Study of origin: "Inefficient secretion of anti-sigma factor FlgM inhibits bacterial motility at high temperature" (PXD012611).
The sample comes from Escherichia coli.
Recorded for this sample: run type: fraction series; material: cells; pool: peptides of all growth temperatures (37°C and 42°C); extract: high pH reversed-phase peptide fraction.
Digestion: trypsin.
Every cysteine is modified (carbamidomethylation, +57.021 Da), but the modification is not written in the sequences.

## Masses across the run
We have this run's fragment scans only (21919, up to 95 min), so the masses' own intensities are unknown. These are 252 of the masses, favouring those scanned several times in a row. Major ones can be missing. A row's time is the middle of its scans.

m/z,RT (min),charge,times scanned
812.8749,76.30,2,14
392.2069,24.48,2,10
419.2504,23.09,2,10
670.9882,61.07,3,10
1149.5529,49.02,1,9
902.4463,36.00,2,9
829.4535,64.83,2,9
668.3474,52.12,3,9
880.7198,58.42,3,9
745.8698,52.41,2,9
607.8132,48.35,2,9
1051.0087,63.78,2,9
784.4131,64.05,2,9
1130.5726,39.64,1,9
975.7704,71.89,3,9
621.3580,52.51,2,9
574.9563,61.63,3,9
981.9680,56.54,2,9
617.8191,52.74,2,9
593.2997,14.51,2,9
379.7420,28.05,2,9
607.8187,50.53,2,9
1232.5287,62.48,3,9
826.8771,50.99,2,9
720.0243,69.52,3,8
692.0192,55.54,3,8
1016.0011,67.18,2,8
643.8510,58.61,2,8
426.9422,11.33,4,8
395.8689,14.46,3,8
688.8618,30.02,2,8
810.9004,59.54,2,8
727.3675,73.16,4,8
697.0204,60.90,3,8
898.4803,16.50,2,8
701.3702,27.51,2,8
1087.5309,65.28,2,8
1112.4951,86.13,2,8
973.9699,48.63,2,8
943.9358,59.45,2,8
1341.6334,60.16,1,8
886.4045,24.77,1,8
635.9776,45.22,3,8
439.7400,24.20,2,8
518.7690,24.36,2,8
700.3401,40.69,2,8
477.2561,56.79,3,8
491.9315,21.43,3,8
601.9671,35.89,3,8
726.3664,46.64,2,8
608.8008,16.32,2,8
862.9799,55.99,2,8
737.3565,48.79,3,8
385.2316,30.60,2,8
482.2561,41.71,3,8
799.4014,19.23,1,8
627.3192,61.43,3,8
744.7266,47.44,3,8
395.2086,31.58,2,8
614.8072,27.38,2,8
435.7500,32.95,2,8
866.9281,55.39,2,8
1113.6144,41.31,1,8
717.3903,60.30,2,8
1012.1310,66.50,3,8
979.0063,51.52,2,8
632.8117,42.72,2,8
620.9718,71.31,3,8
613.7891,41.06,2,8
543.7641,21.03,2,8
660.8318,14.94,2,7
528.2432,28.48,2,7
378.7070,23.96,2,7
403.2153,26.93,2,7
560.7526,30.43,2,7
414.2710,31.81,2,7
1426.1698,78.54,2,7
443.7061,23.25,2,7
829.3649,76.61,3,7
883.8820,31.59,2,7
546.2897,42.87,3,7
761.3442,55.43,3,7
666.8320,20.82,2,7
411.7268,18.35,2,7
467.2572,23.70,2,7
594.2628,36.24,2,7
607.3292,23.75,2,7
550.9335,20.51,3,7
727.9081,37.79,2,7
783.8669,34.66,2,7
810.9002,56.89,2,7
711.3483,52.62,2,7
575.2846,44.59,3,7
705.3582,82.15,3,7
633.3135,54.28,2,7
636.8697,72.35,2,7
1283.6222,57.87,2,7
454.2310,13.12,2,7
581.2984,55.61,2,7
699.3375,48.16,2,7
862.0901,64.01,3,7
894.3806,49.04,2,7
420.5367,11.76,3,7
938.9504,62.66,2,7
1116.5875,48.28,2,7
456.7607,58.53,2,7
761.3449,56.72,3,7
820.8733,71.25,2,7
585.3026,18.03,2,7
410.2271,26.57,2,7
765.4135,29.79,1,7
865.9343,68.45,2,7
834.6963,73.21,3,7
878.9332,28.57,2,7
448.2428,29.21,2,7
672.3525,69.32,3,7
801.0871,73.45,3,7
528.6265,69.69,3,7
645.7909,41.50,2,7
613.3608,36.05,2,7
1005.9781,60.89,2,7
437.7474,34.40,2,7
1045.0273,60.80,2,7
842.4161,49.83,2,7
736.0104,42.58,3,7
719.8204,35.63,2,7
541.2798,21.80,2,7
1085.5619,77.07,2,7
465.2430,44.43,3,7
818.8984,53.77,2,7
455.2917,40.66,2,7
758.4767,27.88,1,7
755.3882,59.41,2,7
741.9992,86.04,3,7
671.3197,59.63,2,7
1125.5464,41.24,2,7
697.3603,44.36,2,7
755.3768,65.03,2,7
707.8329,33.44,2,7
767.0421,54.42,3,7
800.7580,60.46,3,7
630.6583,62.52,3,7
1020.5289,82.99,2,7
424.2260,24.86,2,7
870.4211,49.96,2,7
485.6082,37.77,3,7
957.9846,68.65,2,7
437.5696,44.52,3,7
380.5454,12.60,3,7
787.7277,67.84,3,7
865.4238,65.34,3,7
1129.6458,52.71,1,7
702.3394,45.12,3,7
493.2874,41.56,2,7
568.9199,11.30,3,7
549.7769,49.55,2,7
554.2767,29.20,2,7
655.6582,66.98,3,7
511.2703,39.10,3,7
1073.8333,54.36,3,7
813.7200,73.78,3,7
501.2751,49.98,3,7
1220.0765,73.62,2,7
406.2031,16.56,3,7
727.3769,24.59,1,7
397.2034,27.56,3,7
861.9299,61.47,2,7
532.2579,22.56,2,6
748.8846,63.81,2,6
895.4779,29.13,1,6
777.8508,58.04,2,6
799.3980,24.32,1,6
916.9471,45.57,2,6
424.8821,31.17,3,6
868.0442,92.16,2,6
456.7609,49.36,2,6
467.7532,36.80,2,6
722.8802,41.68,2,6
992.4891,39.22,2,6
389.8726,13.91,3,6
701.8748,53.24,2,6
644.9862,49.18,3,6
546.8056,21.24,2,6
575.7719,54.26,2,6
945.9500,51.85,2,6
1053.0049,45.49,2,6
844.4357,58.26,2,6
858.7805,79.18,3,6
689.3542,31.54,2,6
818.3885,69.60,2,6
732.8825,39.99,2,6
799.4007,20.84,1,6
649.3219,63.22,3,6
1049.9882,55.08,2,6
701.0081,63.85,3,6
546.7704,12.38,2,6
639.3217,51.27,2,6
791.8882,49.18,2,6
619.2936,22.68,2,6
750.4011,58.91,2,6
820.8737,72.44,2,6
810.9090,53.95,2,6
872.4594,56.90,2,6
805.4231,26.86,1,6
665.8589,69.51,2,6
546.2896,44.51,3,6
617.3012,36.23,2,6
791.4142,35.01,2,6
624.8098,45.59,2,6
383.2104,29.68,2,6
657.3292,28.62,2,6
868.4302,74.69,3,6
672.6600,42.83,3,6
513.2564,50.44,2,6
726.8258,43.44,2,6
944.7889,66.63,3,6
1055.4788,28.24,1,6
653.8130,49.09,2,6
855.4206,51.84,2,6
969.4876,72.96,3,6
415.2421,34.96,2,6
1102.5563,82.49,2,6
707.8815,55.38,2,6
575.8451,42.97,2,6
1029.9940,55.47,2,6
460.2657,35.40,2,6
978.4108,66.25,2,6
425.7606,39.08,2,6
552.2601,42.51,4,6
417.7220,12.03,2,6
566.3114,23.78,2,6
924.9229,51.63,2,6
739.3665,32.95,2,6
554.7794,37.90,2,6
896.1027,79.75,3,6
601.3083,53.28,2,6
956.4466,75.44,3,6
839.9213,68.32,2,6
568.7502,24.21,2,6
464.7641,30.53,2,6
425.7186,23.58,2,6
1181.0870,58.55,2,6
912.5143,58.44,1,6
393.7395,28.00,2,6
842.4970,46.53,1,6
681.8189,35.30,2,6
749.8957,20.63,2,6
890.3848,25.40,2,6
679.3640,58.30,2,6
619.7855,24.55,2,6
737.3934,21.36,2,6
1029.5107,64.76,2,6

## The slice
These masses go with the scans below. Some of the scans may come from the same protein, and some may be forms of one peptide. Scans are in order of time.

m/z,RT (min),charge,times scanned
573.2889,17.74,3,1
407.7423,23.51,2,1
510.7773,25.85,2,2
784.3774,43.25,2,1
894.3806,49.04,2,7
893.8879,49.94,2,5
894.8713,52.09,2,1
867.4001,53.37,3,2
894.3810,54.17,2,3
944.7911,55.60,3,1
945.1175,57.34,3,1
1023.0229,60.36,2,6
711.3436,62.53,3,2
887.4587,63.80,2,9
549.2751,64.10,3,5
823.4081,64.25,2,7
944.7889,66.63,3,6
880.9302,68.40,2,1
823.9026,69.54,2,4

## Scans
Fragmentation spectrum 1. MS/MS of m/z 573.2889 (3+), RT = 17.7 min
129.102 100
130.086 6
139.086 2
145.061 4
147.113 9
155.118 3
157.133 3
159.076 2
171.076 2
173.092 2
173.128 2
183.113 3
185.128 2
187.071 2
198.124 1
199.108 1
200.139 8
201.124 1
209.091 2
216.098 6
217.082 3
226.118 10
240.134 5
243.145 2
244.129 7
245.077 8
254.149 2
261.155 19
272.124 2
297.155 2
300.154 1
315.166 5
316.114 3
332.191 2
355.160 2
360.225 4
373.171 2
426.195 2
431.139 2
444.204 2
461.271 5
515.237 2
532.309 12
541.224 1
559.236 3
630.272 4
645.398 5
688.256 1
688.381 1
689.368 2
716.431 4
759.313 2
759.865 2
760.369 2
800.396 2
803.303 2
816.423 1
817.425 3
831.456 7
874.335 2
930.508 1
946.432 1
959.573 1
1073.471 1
Assignment: AKDEADEKDAIATVNK, 0.99
Identified fragments:
129.102,y1-H2O
261.155,y2
532.309,y5
147.113,y1
200.139,b2
831.456,y8
244.129,y2-NH3
130.086,y1-NH3
315.166,b3
461.271,y4
645.398,y6
360.225,y3
630.272,b6
716.431,y7
183.113,b2-NH3
316.114,internal DEA
759.313,b7
444.204,b4
431.139,internal DEAD
243.145,y2-H2O
760.369,y14 2+ isotope
373.171,internal KDE
355.160,internal KDE-H2O
297.155,b3-H2O
759.865,y14 2+
426.195,b4-H2O
300.154,internal DAI
1073.471,b10

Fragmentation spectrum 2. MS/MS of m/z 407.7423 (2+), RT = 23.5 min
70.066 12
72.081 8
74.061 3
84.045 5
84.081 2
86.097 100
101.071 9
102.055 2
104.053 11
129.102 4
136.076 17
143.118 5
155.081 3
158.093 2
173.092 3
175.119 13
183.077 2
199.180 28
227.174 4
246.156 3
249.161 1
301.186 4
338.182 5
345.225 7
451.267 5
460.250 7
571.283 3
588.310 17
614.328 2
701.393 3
Assignment: LLQDVAR, 0.99
Identified fragments:
86.097,immonium L/I
199.180,a2
588.310,y5
175.119,y1
101.071,immonium Q
72.081,immonium V
345.225,y3
460.250,y4
84.045,immonium Q-NH3
227.174,b2
246.156,y2
571.283,y5-NH3
701.393,y6
158.093,y1-NH3

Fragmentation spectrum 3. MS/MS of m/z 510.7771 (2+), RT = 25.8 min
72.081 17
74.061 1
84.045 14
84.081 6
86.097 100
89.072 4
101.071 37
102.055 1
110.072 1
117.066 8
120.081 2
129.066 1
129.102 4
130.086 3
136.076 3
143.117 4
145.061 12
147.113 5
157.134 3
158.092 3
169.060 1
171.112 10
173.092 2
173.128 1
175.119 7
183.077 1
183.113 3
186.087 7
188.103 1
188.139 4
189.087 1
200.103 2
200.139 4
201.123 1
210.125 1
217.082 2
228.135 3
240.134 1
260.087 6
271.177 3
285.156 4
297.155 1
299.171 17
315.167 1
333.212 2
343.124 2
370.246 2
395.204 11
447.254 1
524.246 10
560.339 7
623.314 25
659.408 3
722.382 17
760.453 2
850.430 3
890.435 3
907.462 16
Assignment: IGQVVEGYR, 0.99
Identified fragments:
86.097,immonium L/I
101.071,immonium Q
623.314,y5
299.171,b3
722.382,y6
72.081,immonium V
907.462,y8
84.045,immonium E-H2O
395.204,y3
524.246,y4
171.112,b2
175.119,y1
186.087,internal GQ
285.156,internal GQV
200.139,internal QV-CO
143.117,a2
136.076,immonium Y
228.135,internal QV
890.435,y8-NH3
158.092,y1-NH3
271.177,a3
102.055,immonium E

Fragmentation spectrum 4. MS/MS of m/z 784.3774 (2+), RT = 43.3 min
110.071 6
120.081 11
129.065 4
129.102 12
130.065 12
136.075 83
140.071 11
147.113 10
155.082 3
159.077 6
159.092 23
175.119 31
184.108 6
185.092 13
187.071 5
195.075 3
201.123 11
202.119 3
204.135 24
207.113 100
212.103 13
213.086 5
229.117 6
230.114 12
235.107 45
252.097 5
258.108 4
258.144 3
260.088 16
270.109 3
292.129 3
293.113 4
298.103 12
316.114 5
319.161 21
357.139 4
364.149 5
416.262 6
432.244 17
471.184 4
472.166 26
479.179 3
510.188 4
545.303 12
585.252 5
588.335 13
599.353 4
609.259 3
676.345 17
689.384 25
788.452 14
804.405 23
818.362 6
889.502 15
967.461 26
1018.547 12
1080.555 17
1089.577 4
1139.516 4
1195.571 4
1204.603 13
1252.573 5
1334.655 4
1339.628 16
Assignment: AYEDAETVTGVIN[+0.9840]GK, 0.99
Identified fragments:
207.113,a2
136.075,immonium Y
235.107,b2
689.384,y7
204.135,y2
319.161,y3
432.244,y4
889.502,y9
788.452,y8
1204.603,y12
588.335,y6
1018.547,y10
298.103,internal EDA-H2O
545.303,y11 2+
129.102,y1-H2O
201.123,internal TV
147.113,y1
229.117,internal IN[+0.9840]
159.077,internal TG
316.114,internal EDA
364.149,b3
187.071,internal DA
293.113,internal YE
1089.577,y11
479.179,b4
258.144,internal VTG

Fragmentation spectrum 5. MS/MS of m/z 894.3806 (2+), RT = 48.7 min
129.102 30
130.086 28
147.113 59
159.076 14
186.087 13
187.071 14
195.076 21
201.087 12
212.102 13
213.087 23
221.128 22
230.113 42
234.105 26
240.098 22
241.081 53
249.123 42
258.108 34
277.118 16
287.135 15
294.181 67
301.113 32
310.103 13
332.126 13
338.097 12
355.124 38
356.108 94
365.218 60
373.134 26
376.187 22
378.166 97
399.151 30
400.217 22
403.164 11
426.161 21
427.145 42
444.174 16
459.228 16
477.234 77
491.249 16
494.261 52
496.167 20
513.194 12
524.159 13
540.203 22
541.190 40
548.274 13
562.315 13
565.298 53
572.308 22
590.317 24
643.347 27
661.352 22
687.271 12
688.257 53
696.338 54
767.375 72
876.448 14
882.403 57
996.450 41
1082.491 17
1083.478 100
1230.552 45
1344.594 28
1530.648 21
Assignment: QEDANFSNN[+0.9840]AMAEAFK, 0.95
Identified fragments:
1083.478,y10
356.108,b3-NH3
477.234,y4-NH3
767.375,y7
294.181,y2
365.218,y3
147.113,y1
882.403,y8
696.338,y6
241.081,b2-NH3
565.298,y5
688.257,b6-NH3
494.261,y4
1230.552,y11
230.113,a2
427.145,b4-NH3
996.450,y9
541.190,b5-NH3
355.124,b3-H2O
258.108,b2
301.113,internal DAN
129.102,y1-H2O
130.086,y1-NH3
1344.594,y12
373.134,b3
240.098,b2-H2O
540.203,b5-H2O
426.161,b4-H2O
1530.648,y14
444.174,b4
187.071,internal DA
159.076,internal DA-CO
548.274,y5-NH3
332.126,internal MAE
186.087,internal AN
201.087,internal AE
687.271,b6-H2O
403.164,internal AMAE

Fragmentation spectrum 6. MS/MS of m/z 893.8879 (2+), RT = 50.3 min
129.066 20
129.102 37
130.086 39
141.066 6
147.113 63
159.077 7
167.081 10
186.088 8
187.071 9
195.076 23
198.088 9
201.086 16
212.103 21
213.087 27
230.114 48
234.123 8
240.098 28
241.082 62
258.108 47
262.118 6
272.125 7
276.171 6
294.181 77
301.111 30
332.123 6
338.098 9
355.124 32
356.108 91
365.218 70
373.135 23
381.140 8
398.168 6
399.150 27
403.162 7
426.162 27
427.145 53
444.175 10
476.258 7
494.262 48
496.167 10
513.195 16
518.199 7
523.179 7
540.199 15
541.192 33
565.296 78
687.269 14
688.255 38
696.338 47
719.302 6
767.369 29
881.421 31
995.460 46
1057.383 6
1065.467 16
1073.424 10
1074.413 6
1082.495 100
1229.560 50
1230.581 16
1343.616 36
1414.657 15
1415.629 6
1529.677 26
Against scan 5, this peptide measures about 0.99 Da lighter. The peaks in common include that scan's b4, y1, y2, y3, y4, y5, y6 and y7. Shifted by that mass: that scan's y8 to 881.421, y9 to 995.460, y10 to 1082.495, y11 to 1229.560, y12 to 1343.616.
Assignment: QEDANFSNNAMAEAFK, 0.99
Identified fragments:
1082.495,y10
356.108,b3-NH3
565.296,y5
294.181,y2
365.218,y3
147.113,y1
241.082,b2-NH3
427.145,b4-NH3
1229.560,y11
494.262,y4
230.114,a2
258.108,b2
696.338,y6
995.460,y9
130.086,y1-NH3
688.255,b6-NH3
129.102,y1-H2O
1343.616,y12
541.192,b5-NH3
355.124,b3-H2O
881.421,y8
767.369,y7
240.098,b2-H2O
426.162,b4-H2O
1529.677,y14
373.135,b3
1065.467,y10-NH3
201.086,internal AE
1414.657,y13
540.199,b5-H2O
687.269,b6-H2O
1073.424,b10-H2O
444.175,b4
187.071,internal DA
234.123,internal NF-CO
186.088,internal AN
476.258,y4-H2O
159.077,internal DA-CO
403.162,internal AMAE
272.125,internal AEA
262.118,internal NF
276.171,y2-H2O
1074.413,b10-NH3

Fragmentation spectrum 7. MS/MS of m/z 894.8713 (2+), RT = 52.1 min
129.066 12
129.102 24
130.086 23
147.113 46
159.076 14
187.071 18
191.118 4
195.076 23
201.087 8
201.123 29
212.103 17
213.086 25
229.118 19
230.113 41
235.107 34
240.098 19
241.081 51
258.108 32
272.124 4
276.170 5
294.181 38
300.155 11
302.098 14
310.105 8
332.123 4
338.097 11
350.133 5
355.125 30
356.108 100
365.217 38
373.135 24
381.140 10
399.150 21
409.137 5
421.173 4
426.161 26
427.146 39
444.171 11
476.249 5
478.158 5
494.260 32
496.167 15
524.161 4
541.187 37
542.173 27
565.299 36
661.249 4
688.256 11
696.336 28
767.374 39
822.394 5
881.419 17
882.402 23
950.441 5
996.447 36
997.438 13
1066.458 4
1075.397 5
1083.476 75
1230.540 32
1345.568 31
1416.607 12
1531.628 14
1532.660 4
Against scan 5, this peptide measures about 0.98 Da heavier. The peaks in common include scan 5's y4, y5, y6, y7, y8, y9, y10 and y11. Moved by the same mass: scan 5's y12 to 1345.568, y14 to 1531.628.
Assignment: QEDAN[+0.9840]FSNN[+0.9840]AMAEAFK, 0.65; or QEDAN[+0.9840]FSN[+0.9840]NAMAEAFK, 0.30
Identified fragments for the leading candidate:
356.108,b3-NH3
1083.476,y10
241.081,b2-NH3
147.113,y1
230.113,a2
767.374,y7
427.146,b4-NH3
365.217,y3
294.181,y2
541.187,b5-H2O
565.299,y5
996.447,y9
235.107,internal FS
258.108,b2
494.260,y4
1230.540,y11
1345.568,y12
355.125,b3-H2O
696.336,y6
542.173,b5-NH3
426.161,b4-H2O
129.102,y1-H2O
373.135,b3
130.086,y1-NH3
882.402,y8
240.098,b2-H2O
187.071,internal DA
159.076,internal DA-CO
1531.628,y14
302.098,internal DAN[+0.9840]
1416.607,y13
688.256,b6-H2O
444.171,b4
201.087,internal AE
276.170,y2-H2O
476.249,y4-H2O
1075.397,b10-H2O
350.133,internal N[+0.9840]FS
272.124,internal AEA
421.173,internal AN[+0.9840]FS
332.123,internal N[+0.9840]FS-H2O
1066.458,y10-NH3

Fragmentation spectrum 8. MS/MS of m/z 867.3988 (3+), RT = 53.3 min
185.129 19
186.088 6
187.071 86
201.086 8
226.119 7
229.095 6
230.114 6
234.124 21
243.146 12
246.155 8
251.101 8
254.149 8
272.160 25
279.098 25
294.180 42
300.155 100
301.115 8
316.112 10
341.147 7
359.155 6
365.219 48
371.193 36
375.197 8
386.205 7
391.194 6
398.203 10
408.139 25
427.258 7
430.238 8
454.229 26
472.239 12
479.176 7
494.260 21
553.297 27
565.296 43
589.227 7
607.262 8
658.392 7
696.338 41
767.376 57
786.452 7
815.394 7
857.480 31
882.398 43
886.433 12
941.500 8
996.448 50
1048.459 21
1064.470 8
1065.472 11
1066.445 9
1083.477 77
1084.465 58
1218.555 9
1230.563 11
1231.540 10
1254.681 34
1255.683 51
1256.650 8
Relative to scan 5, this peptide measures about 812.43 Da heavier. Recurring here: that scan's y3, y4, y5, y6, y7, y8, y9 and y10.
Assignment: DAIATVNKQEDANFSNN[+0.9840]AMAEAFK, 0.95
Identified fragments:
300.155,b3
187.071,b2
1083.477,y10
767.376,y7
996.448,y9
365.219,y3
565.296,y5
882.398,y8
294.180,y2
696.338,y6
371.193,b4
553.297,b6-H2O
454.229,b5-H2O
272.160,a3
494.260,y4
185.129,internal AI
243.146,internal NK
472.239,b5
1065.472,y10-H2O
316.112,internal EDA
1218.555,b23-H2O 2+
1066.445,y10-NH3
301.115,internal DAN
201.086,internal AE
941.500,b9
607.262,y11-NH3 2+
386.205,internal KQE
186.088,internal AN

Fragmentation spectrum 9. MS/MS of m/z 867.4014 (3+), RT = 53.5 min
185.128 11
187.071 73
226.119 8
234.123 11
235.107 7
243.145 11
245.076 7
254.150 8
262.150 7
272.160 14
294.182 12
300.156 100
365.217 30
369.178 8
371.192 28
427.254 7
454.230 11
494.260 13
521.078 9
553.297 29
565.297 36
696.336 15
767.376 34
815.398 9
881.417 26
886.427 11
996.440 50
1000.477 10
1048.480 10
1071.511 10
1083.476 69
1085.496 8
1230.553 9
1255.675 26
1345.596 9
Same precursor as scan 8 and at about the same time. A modification may sit on another residue here, which would move the fragments between the two sites. Recurring here: that scan's y2, y3, y4, y5, y6, y7, y9 and y10.
Assignment: DAIATVNKQEDANFSN[+0.9840]NAMAEAFK, 0.95
Identified fragments:
300.156,b3
187.071,b2
1083.476,y10
996.440,y9
565.297,y5
767.376,y7
365.217,y3
553.297,b6-H2O
371.192,b4
881.417,y8
696.336,y6
272.160,a3
494.260,y4
294.182,y2
454.230,b5-H2O
185.128,internal AI
243.145,internal NK
1230.553,y11
235.107,internal FS
245.076,internal ED

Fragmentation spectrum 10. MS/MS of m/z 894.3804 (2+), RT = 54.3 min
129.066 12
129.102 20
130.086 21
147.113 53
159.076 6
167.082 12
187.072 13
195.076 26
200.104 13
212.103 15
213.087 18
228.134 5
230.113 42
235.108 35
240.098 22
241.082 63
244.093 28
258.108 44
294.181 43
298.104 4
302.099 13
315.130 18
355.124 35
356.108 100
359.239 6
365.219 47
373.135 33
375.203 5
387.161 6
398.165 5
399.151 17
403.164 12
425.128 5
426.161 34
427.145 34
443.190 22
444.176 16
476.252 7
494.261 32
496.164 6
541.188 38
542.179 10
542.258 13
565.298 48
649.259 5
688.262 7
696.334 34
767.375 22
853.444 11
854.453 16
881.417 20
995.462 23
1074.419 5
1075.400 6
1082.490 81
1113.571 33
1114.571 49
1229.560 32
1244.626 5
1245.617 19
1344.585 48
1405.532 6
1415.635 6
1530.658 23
Same precursor as scan 5, but 6 min later. A modification may sit on another residue here, which would move the fragments between the two sites. Shared peaks include that scan's y2, y3, y4, y5, y6, y7, y12 and y14.
Assignment: QEDAN[+0.9840]FSNNAMAEAFK, 0.99
Identified fragments:
356.108,b3-NH3
1082.490,y10
241.082,b2-NH3
147.113,y1
565.298,y5
1344.585,y12
365.219,y3
258.108,b2
294.181,y2
230.113,a2
541.188,b5-H2O
235.108,internal FS
355.124,b3-H2O
426.161,b4-H2O
427.145,b4-NH3
696.334,y6
373.135,b3
494.261,y4
1229.560,y11
1530.658,y14
995.462,y9
767.375,y7
240.098,b2-H2O
130.086,y1-NH3
881.417,y8
129.102,y1-H2O
444.176,b4
187.072,internal DA
302.099,internal DAN[+0.9840]
403.164,internal AMAE
688.262,b6-H2O
476.252,y4-H2O
1415.635,y13
387.161,internal SNNA
159.076,internal DA-CO
1405.532,b13-H2O
1075.400,b10-NH3
1074.419,b10-H2O

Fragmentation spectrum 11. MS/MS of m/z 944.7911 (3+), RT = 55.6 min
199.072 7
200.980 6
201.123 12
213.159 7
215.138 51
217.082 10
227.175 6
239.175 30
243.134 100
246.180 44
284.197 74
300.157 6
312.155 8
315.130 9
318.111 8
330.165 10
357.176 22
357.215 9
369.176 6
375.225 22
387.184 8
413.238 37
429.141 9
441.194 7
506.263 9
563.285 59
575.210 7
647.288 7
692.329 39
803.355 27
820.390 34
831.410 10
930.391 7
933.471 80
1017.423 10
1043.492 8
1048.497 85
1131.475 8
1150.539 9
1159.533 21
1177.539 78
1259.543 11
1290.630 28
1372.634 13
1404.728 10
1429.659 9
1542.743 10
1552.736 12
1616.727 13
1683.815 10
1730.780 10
Assignment: AVIESENSAERDQLLEN[+0.9840]LQEGMEVK, 0.99
Identified fragments:
243.134,internal IE
1048.497,y9
933.471,y8
1177.539,y10
284.197,b3
563.285,y5
215.138,internal IE-CO
246.180,y2
692.329,y6
413.238,b4
820.390,y7
1290.630,y11
803.355,y7-NH3
375.225,y3
357.176,internal DQL
1159.533,y10-H2O
1372.634,y24-NH3 2+
330.165,internal IES
1542.743,b14
217.082,internal ES
315.130,internal QEG
357.215,y3-H2O
1429.659,b13
506.263,y4
318.111,internal EGM
312.155,internal IES-H2O
199.072,internal ES-H2O
213.159,internal VI
227.175,internal LL

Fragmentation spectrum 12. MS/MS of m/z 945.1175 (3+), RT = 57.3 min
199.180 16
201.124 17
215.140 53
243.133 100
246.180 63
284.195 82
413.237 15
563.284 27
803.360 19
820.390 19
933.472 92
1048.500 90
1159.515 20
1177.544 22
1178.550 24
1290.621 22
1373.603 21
Assignment: AVIESENSAER[+0.9840]DQLLEN[+0.9840]LQEGMEVK, 0.45; or AVIESEN[+0.9840]SAERDQLLEN[+0.9840]LQEGMEVK, 0.35
Identified fragments for the leading candidate:
243.133,internal IE
933.472,y8
1048.500,y9
284.195,b3
246.180,y2
215.140,internal IE-CO
563.284,y5
1178.550,y10 isotope
1177.544,y10
1290.621,y11
1159.515,y10-H2O
820.390,y7
803.360,y7-NH3
413.237,b4

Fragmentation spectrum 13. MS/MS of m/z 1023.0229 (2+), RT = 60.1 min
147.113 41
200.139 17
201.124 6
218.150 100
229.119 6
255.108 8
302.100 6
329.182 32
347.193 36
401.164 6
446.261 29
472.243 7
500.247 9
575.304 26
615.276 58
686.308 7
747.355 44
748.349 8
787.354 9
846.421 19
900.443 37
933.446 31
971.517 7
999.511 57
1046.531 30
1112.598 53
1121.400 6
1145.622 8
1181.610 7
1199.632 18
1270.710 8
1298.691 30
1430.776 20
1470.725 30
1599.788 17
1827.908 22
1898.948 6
Assignment: DRVEDATLVLSVGDEVEAK, 0.99
Identified fragments:
218.150,y2
615.276,b5
999.511,b9
1112.598,b10
747.355,y7
147.113,y1
900.443,b8
347.193,y3
329.182,y3-H2O
933.446,y9
1298.691,b12
1470.725,b14
1046.531,y10
446.261,y4
575.304,y5
1827.908,b17
1430.776,y14
846.421,y8
1199.632,b11
1599.788,b15
200.139,y2-H2O
500.247,b4
787.354,b7
1145.622,y11
255.108,b2-NH3
971.517,a9
686.308,b6
1181.610,b11-H2O
1898.948,b18
201.124,y2-NH3
302.100,internal GDE
229.119,internal VE
401.164,internal VGDE

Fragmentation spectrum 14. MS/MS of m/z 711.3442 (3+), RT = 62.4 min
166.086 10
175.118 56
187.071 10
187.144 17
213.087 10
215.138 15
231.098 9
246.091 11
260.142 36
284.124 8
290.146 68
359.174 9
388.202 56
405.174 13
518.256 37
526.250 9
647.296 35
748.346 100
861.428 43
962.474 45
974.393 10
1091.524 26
Assignment: MKQPGEELQETLTELDDR, 0.99
Identified fragments:
748.346,y6
290.146,y2
388.202,b3
175.118,y1
962.474,y8
861.428,y7
518.256,y4
260.142,b2
647.296,y5
1091.524,y9
187.144,internal TL-CO
215.138,internal TL
405.174,y3
187.071,internal GE
213.087,internal ET-H2O
526.250,internal PGEEL
231.098,internal ET
284.124,internal PGE

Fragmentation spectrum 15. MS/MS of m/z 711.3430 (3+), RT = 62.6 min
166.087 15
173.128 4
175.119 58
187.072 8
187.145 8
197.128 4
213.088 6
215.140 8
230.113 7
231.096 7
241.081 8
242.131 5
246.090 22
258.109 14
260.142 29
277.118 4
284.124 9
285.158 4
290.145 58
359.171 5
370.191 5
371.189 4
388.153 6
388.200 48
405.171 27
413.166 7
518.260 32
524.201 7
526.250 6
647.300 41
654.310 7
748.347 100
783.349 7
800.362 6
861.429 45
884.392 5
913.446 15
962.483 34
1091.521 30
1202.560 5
Same precursor as scan 14 and at about the same time. Shared peaks include scan 14's y2, y3, y4, y5, y6, y7, y8 and y9.
Assignment: MKQPGEELQETLTELDDR, 0.99
Identified fragments:
748.347,y6
290.145,y2
175.119,y1
388.200,b3
861.429,y7
647.300,y5
962.483,y8
518.260,y4
1091.521,y9
260.142,b2
405.171,y3
913.446,b8
258.109,internal QE
284.124,internal PGE
187.072,internal GE
187.145,internal TL-CO
215.140,internal TL
230.113,internal QE-CO
231.096,internal ET
413.166,internal PGEE
654.310,internal PGEELQ
800.362,b7
213.088,internal ET-H2O
526.250,internal PGEEL
1202.560,y10-NH3
370.191,b3-H2O
242.131,b2-H2O
371.189,internal ELQ
197.128,internal TL-H2O

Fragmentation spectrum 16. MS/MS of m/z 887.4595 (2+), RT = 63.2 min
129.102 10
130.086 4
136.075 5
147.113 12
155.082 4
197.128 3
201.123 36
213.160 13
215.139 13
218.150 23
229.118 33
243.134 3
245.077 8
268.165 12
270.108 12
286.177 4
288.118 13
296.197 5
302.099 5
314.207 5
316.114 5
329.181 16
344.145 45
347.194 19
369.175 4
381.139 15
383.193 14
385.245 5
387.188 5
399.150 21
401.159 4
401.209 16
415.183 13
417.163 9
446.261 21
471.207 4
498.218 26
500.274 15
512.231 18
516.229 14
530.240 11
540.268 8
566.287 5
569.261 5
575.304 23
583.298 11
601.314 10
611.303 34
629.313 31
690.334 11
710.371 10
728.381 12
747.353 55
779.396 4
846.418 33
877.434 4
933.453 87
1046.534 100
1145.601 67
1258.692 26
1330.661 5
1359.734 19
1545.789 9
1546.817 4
Compared with scan 13, the neutral mass is about 271.13 Da lighter. Recurring here: that scan's y3, y4, y5, y7, y8, y9, y10 and y11. Shifted by that mass: scan 13's b4 to 229.118 (b2 here), b5 to 344.145 (b3 here), b6 to 415.183 (b4 here), b7 to 516.229 (b5 here), b8 to 629.313 (b6 here).
Assignment: VEDATLVLSVGDEVEAK, 0.99
Identified fragments:
1046.534,y10
933.453,y9
1145.601,y11
747.353,y7
344.145,b3
201.123,a2
611.303,b6-H2O
846.418,y8
229.118,b2
629.313,b6
498.218,b5-H2O
1258.692,y12
218.150,y2
575.304,y5
446.261,y4
1359.734,y13
347.194,y3
329.181,y3-H2O
516.229,b5
213.160,internal LV
215.139,internal TL
288.118,internal DAT
415.183,b4
268.165,internal ATL-H2O
728.381,b7
147.113,y1
270.108,internal DAT-H2O
690.334,y6
601.314,a6
129.102,y1-H2O
710.371,b7-H2O
1545.789,y15
417.163,internal EDAT
245.077,internal ED
296.197,internal TLV-H2O
387.188,a4
314.207,internal TLV
316.114,internal EDA
302.099,internal GDE
385.245,internal ATLV
130.086,y1-NH3
286.177,internal ATL
197.128,internal TL-H2O

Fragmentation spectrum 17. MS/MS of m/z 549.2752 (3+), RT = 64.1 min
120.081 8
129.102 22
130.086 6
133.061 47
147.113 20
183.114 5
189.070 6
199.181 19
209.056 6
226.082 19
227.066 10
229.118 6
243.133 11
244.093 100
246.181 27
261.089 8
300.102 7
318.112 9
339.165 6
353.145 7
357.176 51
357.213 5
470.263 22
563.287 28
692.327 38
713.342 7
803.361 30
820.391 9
Against scan 11, this peptide measures about 1186.55 Da lighter. Shared peaks include scan 11's y2, y5, y6 and y7.
Assignment: DQLLENLQEGMEVK, 0.99
Identified fragments:
244.093,b2
357.176,b3
692.327,y6
803.361,y7-NH3
563.287,y5
246.181,y2
470.263,b4
129.102,y1-H2O
147.113,y1
226.082,b2-H2O
243.133,internal LE
227.066,b2-NH3
820.391,y7
318.112,internal EGM
261.089,internal ME
713.342,b6
300.102,internal EGM-H2O
130.086,y1-NH3
229.118,internal EV
189.070,internal GM
339.165,b3-H2O
357.213,y3-H2O

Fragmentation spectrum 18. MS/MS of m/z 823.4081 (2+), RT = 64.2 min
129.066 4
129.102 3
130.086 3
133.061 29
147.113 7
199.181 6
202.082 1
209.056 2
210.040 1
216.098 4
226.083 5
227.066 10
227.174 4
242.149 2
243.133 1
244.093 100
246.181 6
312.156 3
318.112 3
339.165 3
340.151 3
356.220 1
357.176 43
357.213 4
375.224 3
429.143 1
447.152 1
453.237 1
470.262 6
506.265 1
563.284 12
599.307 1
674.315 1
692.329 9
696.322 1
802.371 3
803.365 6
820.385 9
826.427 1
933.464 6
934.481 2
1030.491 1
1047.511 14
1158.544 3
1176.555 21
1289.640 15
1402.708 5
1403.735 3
The same neutral mass as scan 17, in a different charge state and at about the same time. Recurring here: that scan's b2, b3, b4, y1, y2, y5, y6 and y7.
Assignment: DQLLENLQEGMEVK, 0.99
Identified fragments:
244.093,b2
357.176,b3
1176.555,y10
1289.640,y11
1047.511,y9
563.284,y5
227.066,b2-NH3
820.385,y7
692.329,y6
147.113,y1
803.365,y7-NH3
199.181,internal LL-CO
470.262,b4
933.464,y8
246.181,y2
226.083,b2-H2O
227.174,internal LL
216.098,a2
357.213,y3-H2O
130.086,y1-NH3
802.371,y7-H2O
129.102,y1-H2O
1158.544,y10-H2O
375.224,y3
339.165,b3-H2O
340.151,b3-NH3
318.112,internal EGM
242.149,internal QL
674.315,y6-H2O
506.265,y4
826.427,b7
243.133,internal LE
1030.491,y9-NH3
356.220,internal LLE
453.237,b4-NH3
447.152,internal EGME
696.322,b6-NH3
599.307,b5

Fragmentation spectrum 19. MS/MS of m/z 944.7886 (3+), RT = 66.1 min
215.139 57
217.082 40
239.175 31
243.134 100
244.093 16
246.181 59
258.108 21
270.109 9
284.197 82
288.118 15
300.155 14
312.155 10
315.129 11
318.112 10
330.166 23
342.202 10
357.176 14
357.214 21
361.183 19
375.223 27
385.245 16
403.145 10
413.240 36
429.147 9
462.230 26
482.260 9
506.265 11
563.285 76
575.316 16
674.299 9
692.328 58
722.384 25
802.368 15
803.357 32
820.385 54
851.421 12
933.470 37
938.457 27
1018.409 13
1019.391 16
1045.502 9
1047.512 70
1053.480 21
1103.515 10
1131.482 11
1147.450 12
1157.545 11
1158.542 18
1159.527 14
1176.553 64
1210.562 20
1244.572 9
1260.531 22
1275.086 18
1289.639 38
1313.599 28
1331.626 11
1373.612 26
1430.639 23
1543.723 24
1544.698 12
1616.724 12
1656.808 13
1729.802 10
Assignment: AVIESENSAERDQ[+0.9840]LLENLQEGMEVK, 0.45; or AVIESEN[+0.9840]SAERDQLLENLQEGMEVK, 0.30
Identified fragments for the leading candidate:
243.134,internal IE
284.197,b3
563.285,y5
1047.512,y9
1176.553,y10
246.181,y2
692.328,y6
215.139,internal IE-CO
820.385,y7
217.082,internal ES
1289.639,y11
933.470,y8
413.240,b4
803.357,y7-NH3
375.223,y3
1543.723,b14
330.166,internal IES
1430.639,b13
258.108,internal QE
357.214,y3-H2O
1210.562,y21 2+
1275.086,y22 2+
1158.542,y10-H2O
385.245,a4
244.093,internal EN
802.368,y7-H2O
288.118,internal SAE
1159.527,y10-NH3
357.176,internal LEN
1656.808,b15
1331.626,y23 2+
506.265,y4
315.129,internal QEG
342.202,internal VIE
318.112,internal EGM
312.155,internal IES-H2O
270.109,internal SAE-H2O
1045.502,y18 2+
482.260,b5-H2O

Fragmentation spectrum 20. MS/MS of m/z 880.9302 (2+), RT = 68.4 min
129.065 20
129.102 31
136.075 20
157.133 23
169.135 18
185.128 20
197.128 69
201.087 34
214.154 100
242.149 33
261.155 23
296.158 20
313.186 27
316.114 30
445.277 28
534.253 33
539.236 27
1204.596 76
Assignment: QLAEDPFN[+0.9840]N[+0.9840]WVALNK, 0.80
Identified fragments:
214.154,a2
1204.596,y10
201.087,internal AE
242.149,b2
129.102,y1-H2O
316.114,internal AED
445.277,y4
313.186,b3
157.133,internal LA-CO
261.155,y2
296.158,b3-NH3
185.128,internal LA

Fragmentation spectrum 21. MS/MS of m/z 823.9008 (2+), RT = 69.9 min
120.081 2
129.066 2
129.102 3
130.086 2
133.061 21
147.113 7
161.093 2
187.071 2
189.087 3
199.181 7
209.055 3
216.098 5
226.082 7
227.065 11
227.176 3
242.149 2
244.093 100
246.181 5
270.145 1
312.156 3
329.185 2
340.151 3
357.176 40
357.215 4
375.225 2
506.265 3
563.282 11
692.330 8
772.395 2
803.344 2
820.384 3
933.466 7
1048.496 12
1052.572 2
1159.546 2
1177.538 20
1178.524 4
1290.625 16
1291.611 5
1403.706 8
Relative to scan 17, the neutral mass is about 0.98 Da heavier. Recurring here: that scan's b2, b3, y1, y2, y5, y6 and y7.
Assignment: DQLLEN[+0.9840]LQEGMEVK, 0.99
Identified fragments:
244.093,b2
357.176,b3
1177.538,y10
1290.625,y11
1048.496,y9
227.065,b2-NH3
563.282,y5
1403.706,y12
692.330,y6
147.113,y1
933.466,y8
199.181,internal LL-CO
226.082,b2-H2O
216.098,a2
246.181,y2
357.215,y3-H2O
129.102,y1-H2O
506.265,y4
340.151,b3-NH3
820.384,y7
227.176,internal LL
375.225,y3
187.071,internal EG
329.185,a3
242.149,internal QL
130.086,y1-NH3

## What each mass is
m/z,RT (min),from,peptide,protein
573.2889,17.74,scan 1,AKDEADEKDAIATVNK,rpsA
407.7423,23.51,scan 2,LLQDVAR,gpsA
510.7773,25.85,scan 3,IGQVVEGYR,gpsA
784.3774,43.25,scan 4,AYEDAETVTGVIN[+0.9840]GK,rpsA
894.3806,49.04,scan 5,QEDANFSNN[+0.9840]AMAEAFK,rpsA
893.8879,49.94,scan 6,QEDANFSNNAMAEAFK,rpsA
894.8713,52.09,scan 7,QEDAN[+0.9840]FSNN[+0.9840]AMAEAFK (site uncertain),rpsA
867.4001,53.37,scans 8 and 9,DAIATVNKQEDANFSN[+0.9840]NAMAEAFK,rpsA
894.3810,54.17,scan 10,QEDAN[+0.9840]FSNNAMAEAFK,rpsA
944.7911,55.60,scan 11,AVIESENSAERDQLLEN[+0.9840]LQEGMEVK,rpsA
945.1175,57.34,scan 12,AVIESENSAER[+0.9840]DQLLEN[+0.9840]LQEGMEVK (only a guess),"rpsA, if the peptide is right"
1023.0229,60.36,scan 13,DRVEDATLVLSVGDEVEAK,rpsA
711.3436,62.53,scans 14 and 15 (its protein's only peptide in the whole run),MKQPGEELQETLTELDDR,yigA (rests on one peptide)
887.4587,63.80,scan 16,VEDATLVLSVGDEVEAK,rpsA
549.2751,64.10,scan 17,DQLLENLQEGMEVK,rpsA
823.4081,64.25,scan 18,DQLLENLQEGMEVK,rpsA
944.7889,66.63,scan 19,AVIESENSAERDQ[+0.9840]LLENLQEGMEVK (only a guess),"rpsA, if the peptide is right"
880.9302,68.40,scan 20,QLAEDPFN[+0.9840]N[+0.9840]WVALNK (uncertain),"rpsA, if the peptide is right"
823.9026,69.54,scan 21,DQLLEN[+0.9840]LQEGMEVK,rpsA

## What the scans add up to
- Scans 1, 4, 5, 6, 7, 8, 9, 10, 11, 13, 16, 17, 18 and 21: 8 peptides of Small ribosomal subunit protein bS1 (rpsA, P0AG69). These scans cover residues 101-115, 172-196, 486-504 and 521-552 of its 557 residues. Scans 12, 19 and 20 may belong here too.
- Scans 2 and 3: 2 peptides of Glycerol-3-phosphate dehydrogenase [NAD(P)+] (gpsA, P0A6S9). These scans cover residues 119-125 and 280-288 of its 339 residues.